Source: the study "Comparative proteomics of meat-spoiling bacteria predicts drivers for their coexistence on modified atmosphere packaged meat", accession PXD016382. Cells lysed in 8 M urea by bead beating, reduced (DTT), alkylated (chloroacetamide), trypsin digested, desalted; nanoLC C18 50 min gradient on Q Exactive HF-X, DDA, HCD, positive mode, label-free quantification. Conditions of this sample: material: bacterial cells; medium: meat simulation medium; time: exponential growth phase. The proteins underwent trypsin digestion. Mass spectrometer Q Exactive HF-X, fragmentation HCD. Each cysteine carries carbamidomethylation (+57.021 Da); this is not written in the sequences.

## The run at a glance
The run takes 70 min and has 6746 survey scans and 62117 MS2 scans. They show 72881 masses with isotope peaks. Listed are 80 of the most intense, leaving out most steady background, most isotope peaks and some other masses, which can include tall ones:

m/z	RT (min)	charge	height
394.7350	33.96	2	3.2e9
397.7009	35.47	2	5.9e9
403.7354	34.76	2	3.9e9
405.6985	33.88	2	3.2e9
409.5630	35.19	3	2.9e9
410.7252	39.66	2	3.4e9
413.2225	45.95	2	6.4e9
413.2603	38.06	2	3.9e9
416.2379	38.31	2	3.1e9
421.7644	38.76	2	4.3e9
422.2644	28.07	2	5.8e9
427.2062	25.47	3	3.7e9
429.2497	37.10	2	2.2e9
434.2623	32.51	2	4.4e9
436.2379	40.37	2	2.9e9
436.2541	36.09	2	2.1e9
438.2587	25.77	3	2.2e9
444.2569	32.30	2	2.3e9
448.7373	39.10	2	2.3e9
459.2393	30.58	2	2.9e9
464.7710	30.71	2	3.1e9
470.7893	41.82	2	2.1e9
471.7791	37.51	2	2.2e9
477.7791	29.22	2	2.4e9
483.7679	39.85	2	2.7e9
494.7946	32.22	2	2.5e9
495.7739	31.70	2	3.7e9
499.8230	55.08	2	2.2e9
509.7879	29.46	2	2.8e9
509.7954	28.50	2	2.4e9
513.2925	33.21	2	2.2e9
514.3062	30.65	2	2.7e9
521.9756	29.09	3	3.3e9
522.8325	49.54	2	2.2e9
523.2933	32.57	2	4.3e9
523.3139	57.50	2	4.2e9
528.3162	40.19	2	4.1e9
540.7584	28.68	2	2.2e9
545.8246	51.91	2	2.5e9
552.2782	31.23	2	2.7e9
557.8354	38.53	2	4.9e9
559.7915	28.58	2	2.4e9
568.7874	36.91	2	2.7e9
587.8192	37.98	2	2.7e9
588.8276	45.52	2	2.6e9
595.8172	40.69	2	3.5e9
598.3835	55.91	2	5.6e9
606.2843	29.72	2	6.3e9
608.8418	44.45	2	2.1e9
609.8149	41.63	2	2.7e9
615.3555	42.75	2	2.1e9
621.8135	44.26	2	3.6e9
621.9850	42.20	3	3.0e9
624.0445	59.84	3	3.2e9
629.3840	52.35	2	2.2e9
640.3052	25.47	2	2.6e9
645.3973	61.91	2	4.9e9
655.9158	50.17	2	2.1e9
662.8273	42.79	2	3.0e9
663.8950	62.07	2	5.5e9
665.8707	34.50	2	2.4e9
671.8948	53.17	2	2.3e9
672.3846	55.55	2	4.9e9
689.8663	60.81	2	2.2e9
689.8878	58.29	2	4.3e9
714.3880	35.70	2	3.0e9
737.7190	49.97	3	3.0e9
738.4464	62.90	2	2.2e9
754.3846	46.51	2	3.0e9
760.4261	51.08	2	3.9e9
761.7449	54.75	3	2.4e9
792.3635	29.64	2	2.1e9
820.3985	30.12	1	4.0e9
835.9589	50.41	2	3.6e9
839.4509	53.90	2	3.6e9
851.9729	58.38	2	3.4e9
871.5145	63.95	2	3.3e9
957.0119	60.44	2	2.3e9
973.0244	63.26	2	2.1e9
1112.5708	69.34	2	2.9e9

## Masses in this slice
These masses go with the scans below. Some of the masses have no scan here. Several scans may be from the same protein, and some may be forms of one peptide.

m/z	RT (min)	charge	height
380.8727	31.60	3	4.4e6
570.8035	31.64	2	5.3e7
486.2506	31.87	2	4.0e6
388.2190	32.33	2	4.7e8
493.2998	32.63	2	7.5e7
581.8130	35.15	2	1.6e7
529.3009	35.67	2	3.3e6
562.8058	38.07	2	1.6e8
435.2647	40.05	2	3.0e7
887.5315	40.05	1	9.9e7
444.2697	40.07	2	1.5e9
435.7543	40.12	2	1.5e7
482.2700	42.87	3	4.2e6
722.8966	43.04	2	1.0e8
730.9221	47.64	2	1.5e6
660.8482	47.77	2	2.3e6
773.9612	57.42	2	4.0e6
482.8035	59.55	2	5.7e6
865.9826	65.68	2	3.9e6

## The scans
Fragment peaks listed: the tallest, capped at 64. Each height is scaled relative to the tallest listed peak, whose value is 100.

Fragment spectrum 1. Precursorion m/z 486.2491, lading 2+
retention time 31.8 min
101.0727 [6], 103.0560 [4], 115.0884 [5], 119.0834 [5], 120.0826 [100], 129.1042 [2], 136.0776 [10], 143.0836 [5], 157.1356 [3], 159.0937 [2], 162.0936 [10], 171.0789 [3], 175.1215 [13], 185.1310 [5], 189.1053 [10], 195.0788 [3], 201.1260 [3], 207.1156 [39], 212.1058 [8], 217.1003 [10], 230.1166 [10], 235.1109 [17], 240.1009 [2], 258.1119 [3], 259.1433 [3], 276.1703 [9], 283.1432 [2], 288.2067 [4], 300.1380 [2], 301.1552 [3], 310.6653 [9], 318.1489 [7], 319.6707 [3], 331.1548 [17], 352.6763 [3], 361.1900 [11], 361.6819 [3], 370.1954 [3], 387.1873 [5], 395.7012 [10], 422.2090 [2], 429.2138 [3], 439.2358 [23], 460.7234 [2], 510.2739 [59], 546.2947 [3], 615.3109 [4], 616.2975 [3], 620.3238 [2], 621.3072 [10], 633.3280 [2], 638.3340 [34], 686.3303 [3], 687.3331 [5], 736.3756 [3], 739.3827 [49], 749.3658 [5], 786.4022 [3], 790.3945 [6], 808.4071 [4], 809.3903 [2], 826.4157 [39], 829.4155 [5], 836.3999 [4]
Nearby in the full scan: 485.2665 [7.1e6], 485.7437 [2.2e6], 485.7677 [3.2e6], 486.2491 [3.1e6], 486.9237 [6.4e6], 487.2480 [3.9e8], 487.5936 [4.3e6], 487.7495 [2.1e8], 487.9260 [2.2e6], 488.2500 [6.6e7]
Peak assignments:
a2: 115.0884
b2: 143.0836
y1: 175.1215
a3: 212.1058
b3: 240.1009
y2: 288.2067
y4: 546.2947
y5-NH3: 616.2975
y5: 633.3280
y7: 829.4155
Sequence: AAD(-18.01)VSEEIR (confidence 30%); or AADVS(-18.01)EEIR (confidence 5%)
Protein: Small ribosomal subunit protein uS13 (rpsM, A0A2R7ZU74), if the peptide is right

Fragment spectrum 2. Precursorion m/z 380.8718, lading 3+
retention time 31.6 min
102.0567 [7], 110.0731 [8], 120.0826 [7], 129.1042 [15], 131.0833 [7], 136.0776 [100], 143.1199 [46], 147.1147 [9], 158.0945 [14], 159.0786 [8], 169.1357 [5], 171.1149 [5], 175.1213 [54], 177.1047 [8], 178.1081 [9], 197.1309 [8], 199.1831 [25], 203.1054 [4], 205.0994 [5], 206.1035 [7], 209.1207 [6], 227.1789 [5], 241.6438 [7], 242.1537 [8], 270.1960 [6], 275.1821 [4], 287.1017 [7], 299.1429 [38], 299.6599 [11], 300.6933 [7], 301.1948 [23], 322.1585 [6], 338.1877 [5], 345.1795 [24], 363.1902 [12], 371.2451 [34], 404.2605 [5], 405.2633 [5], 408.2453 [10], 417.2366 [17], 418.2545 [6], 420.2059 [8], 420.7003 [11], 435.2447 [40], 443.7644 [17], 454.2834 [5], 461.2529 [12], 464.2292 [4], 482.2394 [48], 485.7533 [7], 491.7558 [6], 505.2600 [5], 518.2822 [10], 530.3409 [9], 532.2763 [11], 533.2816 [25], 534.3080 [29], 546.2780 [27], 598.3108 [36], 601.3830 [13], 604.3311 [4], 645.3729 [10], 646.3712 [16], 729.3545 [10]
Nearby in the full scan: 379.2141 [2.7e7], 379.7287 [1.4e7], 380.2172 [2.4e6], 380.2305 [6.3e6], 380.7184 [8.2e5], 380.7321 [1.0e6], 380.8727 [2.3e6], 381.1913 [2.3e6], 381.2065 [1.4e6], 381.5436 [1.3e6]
Peak assignments:
imm E: 102.0567
imm Y: 136.0776
y1-NH3: 158.0945
y1: 175.1213
b3²⁺: 209.1207
b2: 270.1960
y2: 338.1877
b3: 417.2366
y4-H2O: 464.2292
y4: 482.2394
a4: 518.2822
b4: 546.2780
Sequence: RLM(+15.99)EIGSYR (confidence 99%)
Protein: Small ribosomal subunit protein uS13 (rpsM, A0A2R7ZU74)

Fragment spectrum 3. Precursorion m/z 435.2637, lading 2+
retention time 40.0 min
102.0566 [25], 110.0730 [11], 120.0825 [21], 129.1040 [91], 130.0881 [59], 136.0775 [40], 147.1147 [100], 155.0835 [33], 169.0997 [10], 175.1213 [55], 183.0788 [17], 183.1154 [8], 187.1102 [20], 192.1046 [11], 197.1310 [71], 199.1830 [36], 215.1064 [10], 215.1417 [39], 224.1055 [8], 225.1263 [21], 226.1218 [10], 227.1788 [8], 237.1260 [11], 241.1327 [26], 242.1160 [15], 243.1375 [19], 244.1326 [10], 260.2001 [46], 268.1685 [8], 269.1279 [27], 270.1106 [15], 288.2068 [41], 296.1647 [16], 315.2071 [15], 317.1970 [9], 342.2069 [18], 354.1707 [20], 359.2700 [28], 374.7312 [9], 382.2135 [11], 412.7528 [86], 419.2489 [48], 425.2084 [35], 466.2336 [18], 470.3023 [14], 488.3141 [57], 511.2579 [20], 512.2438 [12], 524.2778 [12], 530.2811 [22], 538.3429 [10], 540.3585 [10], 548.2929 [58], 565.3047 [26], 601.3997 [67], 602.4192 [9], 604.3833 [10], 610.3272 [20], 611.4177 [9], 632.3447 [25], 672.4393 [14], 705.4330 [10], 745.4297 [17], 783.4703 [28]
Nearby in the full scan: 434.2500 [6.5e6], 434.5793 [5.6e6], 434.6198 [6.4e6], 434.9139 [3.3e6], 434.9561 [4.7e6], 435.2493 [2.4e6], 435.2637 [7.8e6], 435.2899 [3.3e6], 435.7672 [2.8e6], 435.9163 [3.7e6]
Peak assignments:
imm E: 102.0566
y1-H2O: 129.1040
y1-NH3: 130.0881
y1: 147.1147
a3: 241.1327
y2: 260.2001
int T(-18.01)AI: 268.1685
b3: 269.1279
int IEV: 342.2069
y3: 359.2700
b4: 382.2135
y4-H2O: 470.3023
y4: 488.3141
b5: 511.2579
y5: 601.3997
b6: 610.3272
y6: 672.4393
Sequence: NT(-18.01)AIEVLK (confidence 90%)
Protein: Small ribosomal subunit protein uS13 (rpsM, A0A2R7ZU74)

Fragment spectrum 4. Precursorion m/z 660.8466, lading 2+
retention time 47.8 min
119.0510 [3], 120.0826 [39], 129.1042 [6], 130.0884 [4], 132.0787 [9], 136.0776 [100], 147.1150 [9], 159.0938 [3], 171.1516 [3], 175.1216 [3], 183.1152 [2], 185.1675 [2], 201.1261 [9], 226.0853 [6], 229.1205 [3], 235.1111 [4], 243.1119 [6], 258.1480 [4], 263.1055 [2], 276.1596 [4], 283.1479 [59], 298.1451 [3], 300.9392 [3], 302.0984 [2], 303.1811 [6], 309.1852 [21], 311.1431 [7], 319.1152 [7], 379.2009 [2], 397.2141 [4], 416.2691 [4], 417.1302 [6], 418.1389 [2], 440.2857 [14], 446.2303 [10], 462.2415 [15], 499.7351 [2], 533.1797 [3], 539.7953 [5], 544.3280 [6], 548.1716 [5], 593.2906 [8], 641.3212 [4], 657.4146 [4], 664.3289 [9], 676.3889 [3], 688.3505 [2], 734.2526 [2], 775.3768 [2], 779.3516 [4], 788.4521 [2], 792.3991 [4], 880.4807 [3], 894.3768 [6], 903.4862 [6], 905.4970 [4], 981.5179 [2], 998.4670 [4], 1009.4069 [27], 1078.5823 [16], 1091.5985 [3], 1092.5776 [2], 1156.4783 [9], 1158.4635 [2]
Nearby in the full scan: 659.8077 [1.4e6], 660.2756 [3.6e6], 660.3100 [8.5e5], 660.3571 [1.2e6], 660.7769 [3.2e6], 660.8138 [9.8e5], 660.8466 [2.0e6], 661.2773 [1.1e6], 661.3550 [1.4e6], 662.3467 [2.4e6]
Peak assignments:
imm F: 120.0826
y1: 175.1216
b2-NH3: 226.0853
b2: 243.1119
y10²⁺: 539.7953
y6: 676.3889
y8: 880.4807
y10: 1078.5823
Sequence: NQPTGFGFVTPR (confidence 90%)
Protein: Coproporphyrinogen III oxidase (hemG, A0A7Z8CYB0)

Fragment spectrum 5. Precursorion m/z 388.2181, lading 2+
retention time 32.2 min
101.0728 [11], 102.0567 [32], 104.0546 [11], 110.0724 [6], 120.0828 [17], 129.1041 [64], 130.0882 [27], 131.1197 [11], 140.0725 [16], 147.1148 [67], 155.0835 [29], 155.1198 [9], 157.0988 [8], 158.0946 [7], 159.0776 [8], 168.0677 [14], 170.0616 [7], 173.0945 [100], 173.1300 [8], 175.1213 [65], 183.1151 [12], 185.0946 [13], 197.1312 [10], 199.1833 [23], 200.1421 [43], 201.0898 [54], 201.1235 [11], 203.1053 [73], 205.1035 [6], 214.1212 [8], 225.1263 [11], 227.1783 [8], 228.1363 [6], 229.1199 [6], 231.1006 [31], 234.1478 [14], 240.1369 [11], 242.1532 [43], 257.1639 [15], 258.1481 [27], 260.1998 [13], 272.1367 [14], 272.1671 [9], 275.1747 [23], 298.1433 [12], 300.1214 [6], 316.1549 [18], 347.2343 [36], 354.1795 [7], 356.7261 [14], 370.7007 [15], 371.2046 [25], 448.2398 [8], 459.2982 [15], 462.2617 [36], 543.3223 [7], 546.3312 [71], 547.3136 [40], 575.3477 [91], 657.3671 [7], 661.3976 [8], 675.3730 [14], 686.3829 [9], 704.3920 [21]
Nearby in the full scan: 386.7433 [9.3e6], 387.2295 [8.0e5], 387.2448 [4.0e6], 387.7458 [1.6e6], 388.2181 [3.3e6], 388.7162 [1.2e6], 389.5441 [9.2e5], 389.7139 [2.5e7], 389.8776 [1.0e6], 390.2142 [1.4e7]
Peak assignments:
imm E: 102.0567
y1-H2O: 129.1041
y1-NH3: 130.0882
y1: 147.1148
a2: 173.0945
b2: 201.0898
y2: 260.1998
int IDS-H2O: 298.1433
int IDS: 316.1549
y3: 347.2343
y4: 462.2617
y5: 575.3477
y6-H2O: 686.3829
y6: 704.3920
Sequence: AEIDSLK (confidence 65%); or AEIDSIK (confidence 30%)
Protein: Small ribosomal subunit protein uS13 (rpsM, A0A2R7ZU74)

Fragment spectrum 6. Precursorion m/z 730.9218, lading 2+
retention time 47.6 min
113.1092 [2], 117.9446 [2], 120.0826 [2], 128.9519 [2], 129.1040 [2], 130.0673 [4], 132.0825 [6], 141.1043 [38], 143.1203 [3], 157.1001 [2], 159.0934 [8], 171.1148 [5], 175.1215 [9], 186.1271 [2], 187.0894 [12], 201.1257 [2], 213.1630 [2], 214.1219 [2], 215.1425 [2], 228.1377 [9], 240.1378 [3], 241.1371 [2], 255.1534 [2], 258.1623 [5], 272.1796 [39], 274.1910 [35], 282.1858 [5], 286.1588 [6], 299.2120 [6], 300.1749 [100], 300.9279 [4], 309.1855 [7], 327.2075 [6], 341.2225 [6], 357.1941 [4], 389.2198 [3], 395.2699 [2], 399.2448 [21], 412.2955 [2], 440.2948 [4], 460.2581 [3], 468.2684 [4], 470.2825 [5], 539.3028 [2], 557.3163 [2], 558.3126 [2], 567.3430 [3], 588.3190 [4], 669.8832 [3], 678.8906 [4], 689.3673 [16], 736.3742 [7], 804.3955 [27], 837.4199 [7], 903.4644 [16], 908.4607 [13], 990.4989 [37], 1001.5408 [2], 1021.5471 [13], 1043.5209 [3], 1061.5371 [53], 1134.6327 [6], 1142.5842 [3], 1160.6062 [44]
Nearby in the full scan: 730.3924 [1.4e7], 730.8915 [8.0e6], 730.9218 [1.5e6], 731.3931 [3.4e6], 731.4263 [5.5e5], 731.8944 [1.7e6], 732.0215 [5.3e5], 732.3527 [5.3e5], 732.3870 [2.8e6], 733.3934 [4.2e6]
Peak assignments:
a2: 129.1040
b2: 157.1001
y1: 175.1215
b3: 228.1377
a4: 299.2120
b4: 327.2075
a5: 412.2955
b5: 440.2948
y6: 736.3742
y7: 837.4199
y8: 908.4607
y9: 1021.5471
y10: 1134.6327
Sequence: VGAVIIATPATEYR (confidence 90%)
Protein: Coproporphyrinogen III oxidase (hemG, A0A7Z8CYB0)
Another precursor seems to contribute: LWVASVDTQADVR, 2+, precursor 730.39. Ions: y2 274.1910, b2 300.1749, y3 389.2198, b3 399.2448, y4 460.2581, b4 470.2825, b5 557.3163, y5 588.3190, y6 689.3673, y7 804.3955, y8 903.4644, y9 990.4989, y10 1061.5371, y11 1160.6062

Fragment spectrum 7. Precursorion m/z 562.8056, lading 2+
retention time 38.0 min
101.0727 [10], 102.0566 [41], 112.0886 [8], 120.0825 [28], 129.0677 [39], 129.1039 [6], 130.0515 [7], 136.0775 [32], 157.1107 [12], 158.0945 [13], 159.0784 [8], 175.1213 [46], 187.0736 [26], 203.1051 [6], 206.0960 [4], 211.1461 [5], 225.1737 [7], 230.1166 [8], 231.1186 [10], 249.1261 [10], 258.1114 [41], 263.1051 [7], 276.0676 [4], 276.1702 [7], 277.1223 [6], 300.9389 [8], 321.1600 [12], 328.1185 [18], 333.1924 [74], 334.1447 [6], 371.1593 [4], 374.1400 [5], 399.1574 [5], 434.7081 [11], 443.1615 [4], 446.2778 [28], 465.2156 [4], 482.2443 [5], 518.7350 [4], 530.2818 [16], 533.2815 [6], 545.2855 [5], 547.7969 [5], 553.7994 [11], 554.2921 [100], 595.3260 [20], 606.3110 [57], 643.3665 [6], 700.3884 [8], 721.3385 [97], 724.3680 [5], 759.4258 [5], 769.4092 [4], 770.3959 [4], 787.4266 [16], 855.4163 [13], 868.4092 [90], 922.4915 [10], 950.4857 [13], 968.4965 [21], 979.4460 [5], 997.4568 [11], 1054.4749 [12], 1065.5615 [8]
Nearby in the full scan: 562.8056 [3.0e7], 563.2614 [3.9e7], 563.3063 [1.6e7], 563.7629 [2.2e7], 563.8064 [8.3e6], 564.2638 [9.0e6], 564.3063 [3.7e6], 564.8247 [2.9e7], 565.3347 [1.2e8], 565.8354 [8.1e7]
Compared with scan 2, this peptide measures about 16.00 Da lighter. Recurring here: scan 2's y1 and y4. Shifted by that mass: that scan's b4 to 530.2818.
Peak assignments:
imm E: 102.0566
imm R-NH3: 112.0886
imm Y: 136.0775
y1-H2O: 157.1107
y1-NH3: 158.0945
y1: 175.1213
y2-NH3: 321.1600
y4-NH3: 465.2156
y4: 482.2443
b4: 530.2818
precursor-H2O²⁺: 553.7994
precursor-NH3²⁺: 554.2921
y5: 595.3260
b5: 643.3665
b6: 700.3884
y6: 724.3680
a7: 759.4258
b7-H2O: 769.4092
b7-NH3: 770.3959
b7: 787.4266
y7: 855.4163
a8: 922.4915
b8: 950.4857
y8: 968.4965
Sequence: RLMEIGSYR (confidence 99%)
Protein: Small ribosomal subunit protein uS13 (rpsM, A0A2R7ZU74)
Another precursor seems to contribute: AGEFDCIGTR, 2+, precursor 563.26. Ions: b2 129.0677, b3 258.1114, y2 276.1702, y3 333.1924, y4 446.2778, y5 606.3110, y6 721.3385, y7 868.4092, y8 997.4568, y9 1054.4749

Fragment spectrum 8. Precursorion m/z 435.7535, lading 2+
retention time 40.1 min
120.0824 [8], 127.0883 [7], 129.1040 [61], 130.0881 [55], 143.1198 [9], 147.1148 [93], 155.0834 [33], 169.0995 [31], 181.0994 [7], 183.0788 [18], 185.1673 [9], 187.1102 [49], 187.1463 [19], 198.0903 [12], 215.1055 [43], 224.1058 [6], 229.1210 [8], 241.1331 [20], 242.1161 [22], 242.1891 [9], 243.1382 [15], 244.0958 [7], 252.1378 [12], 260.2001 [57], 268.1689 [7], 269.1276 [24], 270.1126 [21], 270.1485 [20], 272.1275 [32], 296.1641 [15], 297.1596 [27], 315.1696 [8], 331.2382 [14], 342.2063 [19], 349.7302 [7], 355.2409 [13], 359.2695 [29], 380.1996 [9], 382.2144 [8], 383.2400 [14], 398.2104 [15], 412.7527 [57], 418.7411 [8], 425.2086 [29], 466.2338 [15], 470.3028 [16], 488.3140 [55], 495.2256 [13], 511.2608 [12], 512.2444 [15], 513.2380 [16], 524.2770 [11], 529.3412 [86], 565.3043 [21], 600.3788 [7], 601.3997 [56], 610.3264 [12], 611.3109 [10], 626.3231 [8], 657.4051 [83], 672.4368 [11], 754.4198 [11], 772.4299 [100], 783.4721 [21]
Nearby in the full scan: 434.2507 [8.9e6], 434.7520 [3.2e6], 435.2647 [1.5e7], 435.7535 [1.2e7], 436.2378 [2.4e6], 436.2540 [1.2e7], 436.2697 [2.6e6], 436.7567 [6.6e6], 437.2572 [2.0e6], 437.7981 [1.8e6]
Against scan 3, the neutral mass is about 0.98 Da heavier. Shared peaks include scan 3's y1, y2, y3, y4, y5 and y6. Shifted by that mass: scan 3's b3 to 270.1126, b5 to 512.2444, b6 to 611.3109.
Peak assignments:
y1-H2O: 129.1040
y1-NH3: 130.0881
y1: 147.1148
a3: 242.1161
y2-H2O: 242.1891
y2: 260.2001
b3: 270.1126
int IEV: 342.2063
y3: 359.2695
y4-H2O: 470.3028
y4: 488.3140
b5: 512.2444
y5: 601.3997
b6: 611.3109
y6: 672.4368
Sequence: N(-17.03)TAIEVLK (confidence 75%)
Protein: Small ribosomal subunit protein uS13 (rpsM, A0A2R7ZU74), if the peptide is right

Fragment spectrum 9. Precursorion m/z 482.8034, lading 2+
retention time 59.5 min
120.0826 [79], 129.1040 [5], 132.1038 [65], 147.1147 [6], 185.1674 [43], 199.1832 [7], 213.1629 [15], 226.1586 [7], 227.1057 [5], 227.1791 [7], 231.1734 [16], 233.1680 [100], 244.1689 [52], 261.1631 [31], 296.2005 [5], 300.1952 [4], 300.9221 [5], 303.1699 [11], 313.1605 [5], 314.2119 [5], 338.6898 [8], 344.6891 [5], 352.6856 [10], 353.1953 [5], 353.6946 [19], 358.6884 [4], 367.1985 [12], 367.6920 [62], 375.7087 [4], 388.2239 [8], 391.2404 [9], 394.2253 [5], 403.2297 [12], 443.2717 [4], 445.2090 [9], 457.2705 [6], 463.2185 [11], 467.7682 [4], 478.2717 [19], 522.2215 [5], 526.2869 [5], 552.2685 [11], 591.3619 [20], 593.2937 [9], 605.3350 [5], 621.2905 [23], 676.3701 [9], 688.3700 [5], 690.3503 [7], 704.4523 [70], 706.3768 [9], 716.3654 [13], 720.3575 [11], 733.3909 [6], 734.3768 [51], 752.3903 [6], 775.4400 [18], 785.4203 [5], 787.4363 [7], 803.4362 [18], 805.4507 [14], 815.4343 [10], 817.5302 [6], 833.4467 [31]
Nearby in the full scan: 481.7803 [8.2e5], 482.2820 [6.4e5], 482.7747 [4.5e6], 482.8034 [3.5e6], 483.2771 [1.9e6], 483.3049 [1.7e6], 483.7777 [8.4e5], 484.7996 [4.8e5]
Peak assignments:
imm F: 120.0826
y1-H2O: 129.1040
y1: 147.1147
y2-H2O: 226.1586
a2: 233.1680
y2: 244.1689
b2: 261.1631
int LLS-H2O: 296.2005
int LLS: 314.2119
y3: 391.2404
y4: 478.2717
y5: 591.3619
y7: 817.5302
Sequence: FILLSFPK (confidence 99%)
Protein: Coproporphyrinogen III oxidase (hemG, A0A7Z8CYB0)

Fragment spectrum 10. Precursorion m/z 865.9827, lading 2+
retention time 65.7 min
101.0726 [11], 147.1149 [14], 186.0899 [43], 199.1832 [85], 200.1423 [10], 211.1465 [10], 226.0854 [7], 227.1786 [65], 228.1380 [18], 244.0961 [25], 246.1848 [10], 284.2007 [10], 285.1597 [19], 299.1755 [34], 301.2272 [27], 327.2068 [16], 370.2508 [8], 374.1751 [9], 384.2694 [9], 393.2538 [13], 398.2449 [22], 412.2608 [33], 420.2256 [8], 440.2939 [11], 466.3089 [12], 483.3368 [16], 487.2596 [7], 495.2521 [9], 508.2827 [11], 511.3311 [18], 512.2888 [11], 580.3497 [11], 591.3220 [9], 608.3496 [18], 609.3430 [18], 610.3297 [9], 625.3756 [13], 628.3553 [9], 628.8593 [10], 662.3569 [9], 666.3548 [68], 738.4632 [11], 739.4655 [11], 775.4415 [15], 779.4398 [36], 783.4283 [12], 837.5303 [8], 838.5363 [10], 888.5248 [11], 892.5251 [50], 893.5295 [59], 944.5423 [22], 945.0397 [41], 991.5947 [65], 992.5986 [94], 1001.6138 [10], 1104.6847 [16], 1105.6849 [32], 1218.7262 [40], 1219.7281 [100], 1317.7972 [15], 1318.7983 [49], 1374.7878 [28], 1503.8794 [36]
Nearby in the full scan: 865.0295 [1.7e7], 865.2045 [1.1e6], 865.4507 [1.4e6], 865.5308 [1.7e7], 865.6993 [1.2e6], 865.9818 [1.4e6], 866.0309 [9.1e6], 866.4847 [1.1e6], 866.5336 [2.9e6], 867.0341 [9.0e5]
Peak assignments:
b2-H2O: 226.0854
b2: 244.0961
y4: 420.2256
y6: 662.3569
y7: 775.4415
y8: 888.5248
y9: 1001.6138
y12: 1374.7878
Sequence: ENLPFELILLEGSTR (confidence 90%)
Protein: Coproporphyrinogen III oxidase (hemG, A0A7Z8CYB0)

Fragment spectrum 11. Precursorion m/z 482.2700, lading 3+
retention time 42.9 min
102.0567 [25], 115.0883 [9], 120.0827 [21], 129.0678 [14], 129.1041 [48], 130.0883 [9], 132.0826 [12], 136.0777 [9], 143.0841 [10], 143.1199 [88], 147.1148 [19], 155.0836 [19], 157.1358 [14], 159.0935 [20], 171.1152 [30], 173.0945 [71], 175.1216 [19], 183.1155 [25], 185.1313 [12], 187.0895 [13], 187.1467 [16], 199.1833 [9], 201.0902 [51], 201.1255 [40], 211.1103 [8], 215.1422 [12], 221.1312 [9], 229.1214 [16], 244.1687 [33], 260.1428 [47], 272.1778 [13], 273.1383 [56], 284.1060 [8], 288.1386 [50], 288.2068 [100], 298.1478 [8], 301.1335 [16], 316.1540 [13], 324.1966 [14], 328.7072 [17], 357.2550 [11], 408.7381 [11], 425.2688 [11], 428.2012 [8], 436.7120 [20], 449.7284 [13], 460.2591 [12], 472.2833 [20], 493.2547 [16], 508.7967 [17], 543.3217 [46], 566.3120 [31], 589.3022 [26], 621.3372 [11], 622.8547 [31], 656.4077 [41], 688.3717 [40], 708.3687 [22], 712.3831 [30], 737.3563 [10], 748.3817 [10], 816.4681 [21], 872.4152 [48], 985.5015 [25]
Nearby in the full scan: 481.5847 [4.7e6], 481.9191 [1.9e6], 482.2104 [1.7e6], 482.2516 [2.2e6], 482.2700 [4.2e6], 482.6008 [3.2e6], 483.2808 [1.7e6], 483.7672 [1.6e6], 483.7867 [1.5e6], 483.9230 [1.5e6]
Peak assignments:
imm E: 102.0567
a2: 173.0945
y1: 175.1216
b2: 201.0902
y2: 288.2068
int IDS: 316.1540
y7²⁺: 408.7381
y4: 460.2591
y9²⁺: 508.7967
y10²⁺: 566.3120
y5: 589.3022
y11²⁺: 622.8547
y6: 688.3717
y7: 816.4681
Sequence: AEIDSLKVEGDLR (confidence 60%); or AEIDSIKVEGDLR (confidence 30%)
Protein: Small ribosomal subunit protein uS13 (rpsM, A0A2R7ZU74)
Another precursor seems to contribute: AVTWICGTEHIR, 3+, precursor 481.58. Ions: b2 171.1152, y3 425.2688, y6 712.3831, y7 872.4152, y8 985.5015

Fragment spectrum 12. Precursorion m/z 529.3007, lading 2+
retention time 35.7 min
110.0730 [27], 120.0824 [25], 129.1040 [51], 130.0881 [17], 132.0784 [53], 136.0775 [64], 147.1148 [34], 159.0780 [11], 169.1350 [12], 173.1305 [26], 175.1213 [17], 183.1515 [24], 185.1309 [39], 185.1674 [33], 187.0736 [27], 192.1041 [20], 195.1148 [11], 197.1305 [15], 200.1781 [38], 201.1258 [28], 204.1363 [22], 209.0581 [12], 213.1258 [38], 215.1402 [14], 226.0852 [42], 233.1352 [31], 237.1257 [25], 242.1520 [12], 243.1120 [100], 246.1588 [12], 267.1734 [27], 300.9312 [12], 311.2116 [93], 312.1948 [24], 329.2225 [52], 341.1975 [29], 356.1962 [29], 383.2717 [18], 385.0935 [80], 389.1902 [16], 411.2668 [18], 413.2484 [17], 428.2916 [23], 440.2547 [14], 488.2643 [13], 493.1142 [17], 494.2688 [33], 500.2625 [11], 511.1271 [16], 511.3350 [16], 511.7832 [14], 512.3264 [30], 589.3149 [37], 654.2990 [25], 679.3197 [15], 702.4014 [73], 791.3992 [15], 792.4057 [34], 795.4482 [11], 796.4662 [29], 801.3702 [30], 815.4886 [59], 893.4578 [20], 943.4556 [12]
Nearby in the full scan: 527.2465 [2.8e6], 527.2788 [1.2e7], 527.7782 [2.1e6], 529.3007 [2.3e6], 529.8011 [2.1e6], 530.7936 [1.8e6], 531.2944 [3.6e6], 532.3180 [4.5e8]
Peak assignments:
imm H: 110.0730
imm F: 120.0824
y1-H2O: 129.1040
y1-NH3: 130.0881
y1: 147.1148
y2: 204.1363
b2-NH3: 226.0852
b2: 243.1120
y3: 341.1975
b3: 356.1962
y4: 488.2643
y5: 589.3149
y6: 702.4014
y7: 815.4886
Sequence: NQILTFHGK (confidence 99%)
Protein: Coproporphyrinogen III oxidase (hemG, A0A7Z8CYB0)

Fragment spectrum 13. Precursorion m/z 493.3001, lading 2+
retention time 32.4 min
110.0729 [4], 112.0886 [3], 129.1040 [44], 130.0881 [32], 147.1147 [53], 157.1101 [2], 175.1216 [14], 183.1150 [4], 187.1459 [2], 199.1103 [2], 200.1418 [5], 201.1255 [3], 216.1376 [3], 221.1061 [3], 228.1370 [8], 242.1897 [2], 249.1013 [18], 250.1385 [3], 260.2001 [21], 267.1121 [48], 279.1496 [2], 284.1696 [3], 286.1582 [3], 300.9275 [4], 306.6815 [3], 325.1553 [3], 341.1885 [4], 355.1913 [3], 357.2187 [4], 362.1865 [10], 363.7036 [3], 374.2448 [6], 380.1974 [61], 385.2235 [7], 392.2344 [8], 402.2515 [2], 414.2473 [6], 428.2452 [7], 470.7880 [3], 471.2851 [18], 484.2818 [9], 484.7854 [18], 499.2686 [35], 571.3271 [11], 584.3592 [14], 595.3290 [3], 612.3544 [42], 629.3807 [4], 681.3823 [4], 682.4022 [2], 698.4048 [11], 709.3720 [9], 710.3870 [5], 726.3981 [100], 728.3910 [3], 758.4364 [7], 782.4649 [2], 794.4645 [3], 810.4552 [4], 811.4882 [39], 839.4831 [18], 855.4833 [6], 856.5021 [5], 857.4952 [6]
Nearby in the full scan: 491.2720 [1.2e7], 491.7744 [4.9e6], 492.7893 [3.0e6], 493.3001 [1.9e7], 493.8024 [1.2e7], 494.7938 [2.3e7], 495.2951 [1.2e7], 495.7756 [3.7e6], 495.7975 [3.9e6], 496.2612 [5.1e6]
Peak assignments:
imm R-NH3: 112.0886
y1-H2O: 129.1040
y1-NH3: 130.0881
y1: 147.1147
int NL-CO: 200.1418
int NL: 228.1370
y2-H2O: 242.1897
b4²⁺: 250.1385
y2: 260.2001
b2: 286.1582
b5²⁺: 306.6815
b6-NH3²⁺: 355.1913
y3-NH3: 357.2187
b6²⁺: 363.7036
y3: 374.2448
b3: 385.2235
precursor-NH3²⁺: 484.7854
b4: 499.2686
a5: 584.3592
b5-NH3: 595.3290
b5: 612.3544
a6: 698.4048
b6-NH3: 709.3720
b6: 726.3981
a7: 811.4882
b7: 839.4831
Sequence: REVNLNIK (confidence 99%)
Protein: Small ribosomal subunit protein uS13 (rpsM, A0A2R7ZU74)

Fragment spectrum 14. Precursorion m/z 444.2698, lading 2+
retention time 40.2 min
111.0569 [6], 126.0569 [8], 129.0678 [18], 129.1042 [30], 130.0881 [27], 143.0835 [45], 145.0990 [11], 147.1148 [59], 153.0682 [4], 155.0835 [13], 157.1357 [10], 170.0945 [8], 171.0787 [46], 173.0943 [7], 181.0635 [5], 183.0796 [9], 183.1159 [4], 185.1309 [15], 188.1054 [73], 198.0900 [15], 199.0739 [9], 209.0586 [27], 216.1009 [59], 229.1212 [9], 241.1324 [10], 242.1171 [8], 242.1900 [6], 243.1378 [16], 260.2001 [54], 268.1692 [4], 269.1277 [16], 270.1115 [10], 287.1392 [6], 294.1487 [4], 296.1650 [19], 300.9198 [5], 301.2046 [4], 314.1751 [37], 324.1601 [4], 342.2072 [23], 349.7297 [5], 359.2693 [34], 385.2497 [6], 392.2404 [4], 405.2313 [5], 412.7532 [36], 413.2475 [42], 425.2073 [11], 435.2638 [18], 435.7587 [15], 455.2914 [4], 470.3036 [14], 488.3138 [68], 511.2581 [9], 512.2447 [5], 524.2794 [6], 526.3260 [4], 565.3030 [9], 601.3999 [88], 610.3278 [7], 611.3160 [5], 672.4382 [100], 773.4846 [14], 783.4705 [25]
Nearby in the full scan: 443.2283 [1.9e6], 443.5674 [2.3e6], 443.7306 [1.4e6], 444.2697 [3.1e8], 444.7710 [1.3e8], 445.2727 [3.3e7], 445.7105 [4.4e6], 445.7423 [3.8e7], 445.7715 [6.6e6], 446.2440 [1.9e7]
Relative to scan 3, this peptide measures about 18.01 Da heavier. The peaks in common include scan 3's y1, y2, y3, y4, y5 and y6. Moved by the same mass: scan 3's b3 to 287.1392.
Peak assignments:
y1-H2O: 129.1042
y1-NH3: 130.0881
int TA-CO: 145.0990
y1: 147.1148
int TA-H2O: 155.0835
int AI-CO: 157.1357
int TA: 173.0943
int AI: 185.1309
a2: 188.1054
b2-H2O: 198.0900
b2-NH3: 199.0739
b2: 216.1009
int EV: 229.1212
y2-H2O: 242.1900
int IE: 243.1378
y2: 260.2001
b3-H2O: 269.1277
b3-NH3: 270.1115
b3: 287.1392
int AIE-H2O: 296.1650
y5²⁺: 301.2046
int AIE: 314.1751
int IEV: 342.2072
y3: 359.2693
int AIEV: 413.2475
precursor-H2O²⁺: 435.2638
precursor-NH3²⁺: 435.7587
int IEVL: 455.2914
y4-H2O: 470.3036
y4: 488.3138
b5-H2O: 511.2581
b5-NH3: 512.2447
y5: 601.3999
b6-H2O: 610.3278
b6-NH3: 611.3160
y6: 672.4382
y7: 773.4846
Sequence: NTAIEVLK (confidence 99%)
Protein: Small ribosomal subunit protein uS13 (rpsM, A0A2R7ZU74)

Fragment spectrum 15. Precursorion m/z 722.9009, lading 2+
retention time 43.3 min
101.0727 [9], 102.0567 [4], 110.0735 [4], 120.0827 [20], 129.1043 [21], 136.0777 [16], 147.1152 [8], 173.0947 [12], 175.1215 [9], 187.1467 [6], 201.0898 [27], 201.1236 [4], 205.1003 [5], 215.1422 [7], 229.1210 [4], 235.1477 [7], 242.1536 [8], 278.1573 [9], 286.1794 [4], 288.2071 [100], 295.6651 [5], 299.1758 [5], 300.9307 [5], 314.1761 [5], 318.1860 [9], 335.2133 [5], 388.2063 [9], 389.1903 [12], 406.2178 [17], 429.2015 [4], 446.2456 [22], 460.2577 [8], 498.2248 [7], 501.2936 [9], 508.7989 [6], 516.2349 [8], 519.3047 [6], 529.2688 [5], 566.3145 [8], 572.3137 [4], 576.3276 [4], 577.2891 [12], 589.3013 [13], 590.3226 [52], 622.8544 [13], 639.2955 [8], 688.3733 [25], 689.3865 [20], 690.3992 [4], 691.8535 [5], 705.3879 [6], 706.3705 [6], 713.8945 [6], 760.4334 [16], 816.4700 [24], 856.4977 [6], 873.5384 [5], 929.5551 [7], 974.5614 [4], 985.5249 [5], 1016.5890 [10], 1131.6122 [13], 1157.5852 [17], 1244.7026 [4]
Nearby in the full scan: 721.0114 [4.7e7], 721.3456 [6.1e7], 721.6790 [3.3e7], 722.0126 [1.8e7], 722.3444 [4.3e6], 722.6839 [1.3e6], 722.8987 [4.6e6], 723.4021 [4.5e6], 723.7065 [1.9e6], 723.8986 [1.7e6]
Peak assignments:
imm E: 102.0567
a2: 173.0947
y1: 175.1215
b2: 201.0898
int ID: 229.1210
a3: 286.1794
y2: 288.2071
b3: 314.1761
b4: 429.2015
y4: 460.2577
b5-H2O: 498.2248
y9²⁺: 508.7989
b5: 516.2349
y10²⁺: 566.3145
y5: 589.3013
y11²⁺: 622.8544
y6: 688.3733
precursor-H2O²⁺: 713.8945
y7: 816.4700
b8: 856.4977
y8: 929.5551
y9: 1016.5890
y10: 1131.6122
b11: 1157.5852
y11: 1244.7026
Sequence: AEIDSLKVEGDLR (confidence 60%); or AEIDSIKVEGDLR (confidence 30%)
Protein: Small ribosomal subunit protein uS13 (rpsM, A0A2R7ZU74)

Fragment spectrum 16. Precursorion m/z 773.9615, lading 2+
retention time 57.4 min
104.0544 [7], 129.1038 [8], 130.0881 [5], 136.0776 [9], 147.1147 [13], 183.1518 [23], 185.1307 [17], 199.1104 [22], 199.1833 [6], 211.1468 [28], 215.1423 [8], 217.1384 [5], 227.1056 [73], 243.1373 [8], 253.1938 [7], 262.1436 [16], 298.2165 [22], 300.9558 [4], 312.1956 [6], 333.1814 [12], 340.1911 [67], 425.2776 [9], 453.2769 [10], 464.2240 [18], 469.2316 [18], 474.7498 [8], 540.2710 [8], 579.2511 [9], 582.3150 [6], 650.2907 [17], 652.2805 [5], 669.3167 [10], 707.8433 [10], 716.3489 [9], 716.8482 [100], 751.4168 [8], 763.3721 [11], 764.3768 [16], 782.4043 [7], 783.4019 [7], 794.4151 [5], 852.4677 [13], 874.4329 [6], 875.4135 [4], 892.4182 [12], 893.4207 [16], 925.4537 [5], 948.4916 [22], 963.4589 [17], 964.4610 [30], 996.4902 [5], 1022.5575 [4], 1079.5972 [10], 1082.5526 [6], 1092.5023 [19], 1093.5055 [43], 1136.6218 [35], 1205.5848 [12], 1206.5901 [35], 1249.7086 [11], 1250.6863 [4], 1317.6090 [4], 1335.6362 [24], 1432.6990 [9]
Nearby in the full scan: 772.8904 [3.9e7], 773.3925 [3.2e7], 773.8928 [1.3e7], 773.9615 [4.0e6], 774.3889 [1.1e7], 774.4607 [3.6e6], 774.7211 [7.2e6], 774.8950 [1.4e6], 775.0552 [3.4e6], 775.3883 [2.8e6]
Peak assignments:
imm Y: 136.0776
b2: 185.1307
b3: 298.2165
y7: 751.4168
y8: 852.4677
y11: 1079.5972
y12: 1136.6218
y13: 1249.7086
Sequence: IAIIGGGITGLTAAYR (confidence 90%)
Protein: Coproporphyrinogen III oxidase (hemG, A0A7Z8CYB0)
Another precursor seems to contribute: IPEIEAEIADMADK, 2+, precursor 772.89. Ions: y1 147.1147, b2 211.1468, y2 262.1436, y3 333.1814, b3 340.1911, b4 453.2769, y4 464.2240, y5 579.2511, y6 650.2907, y7 763.3721, b7 782.4043, y8 892.4182, y9 963.4589, y10 1092.5023, y11 1205.5848

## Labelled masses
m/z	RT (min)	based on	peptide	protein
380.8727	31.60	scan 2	RLM(+15.99)EIGSYR	rpsM
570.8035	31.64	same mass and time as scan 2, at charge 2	RLM(+15.99)EIGSYR	rpsM
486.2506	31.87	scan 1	AAD(-18.01)VSEEIR (only a guess)	rpsM, if the peptide is right
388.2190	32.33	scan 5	AEIDSLK (I or L uncertain)	rpsM
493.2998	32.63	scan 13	REVNLNIK	rpsM
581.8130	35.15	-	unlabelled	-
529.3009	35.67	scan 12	NQILTFHGK	hemG
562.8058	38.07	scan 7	RLMEIGSYR	rpsM
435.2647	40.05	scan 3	NT(-18.01)AIEVLK	rpsM
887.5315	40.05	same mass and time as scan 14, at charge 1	NTAIEVLK	rpsM
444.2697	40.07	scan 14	NTAIEVLK	rpsM
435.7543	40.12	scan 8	N(-17.03)TAIEVLK (uncertain)	rpsM, if the peptide is right
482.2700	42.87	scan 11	AEIDSLKVEGDLR (I or L uncertain)	rpsM
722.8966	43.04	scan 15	AEIDSLKVEGDLR (I or L uncertain)	rpsM
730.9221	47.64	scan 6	VGAVIIATPATEYR	hemG
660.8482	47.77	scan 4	NQPTGFGFVTPR	hemG
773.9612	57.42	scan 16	IAIIGGGITGLTAAYR	hemG
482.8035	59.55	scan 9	FILLSFPK	hemG
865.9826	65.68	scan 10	ENLPFELILLEGSTR	hemG

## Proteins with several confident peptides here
- Scans 2, 3, 5, 7, 11, 13, 14 and 15: 5 peptides of Small ribosomal subunit protein uS13 (rpsM, A0A2R7ZU74). These scans cover residues 28-35 and 58-87 of its 121 residues. Scans 1 and 8 may belong here too.
- Scans 4, 6, 9, 10, 12 and 16: 6 peptides of Coproporphyrinogen III oxidase (hemG, A0A7Z8CYB0). These scans cover residues 8-23, 31-45, 124-132, 271-284, 306-313 and 318-329 of its 467 residues.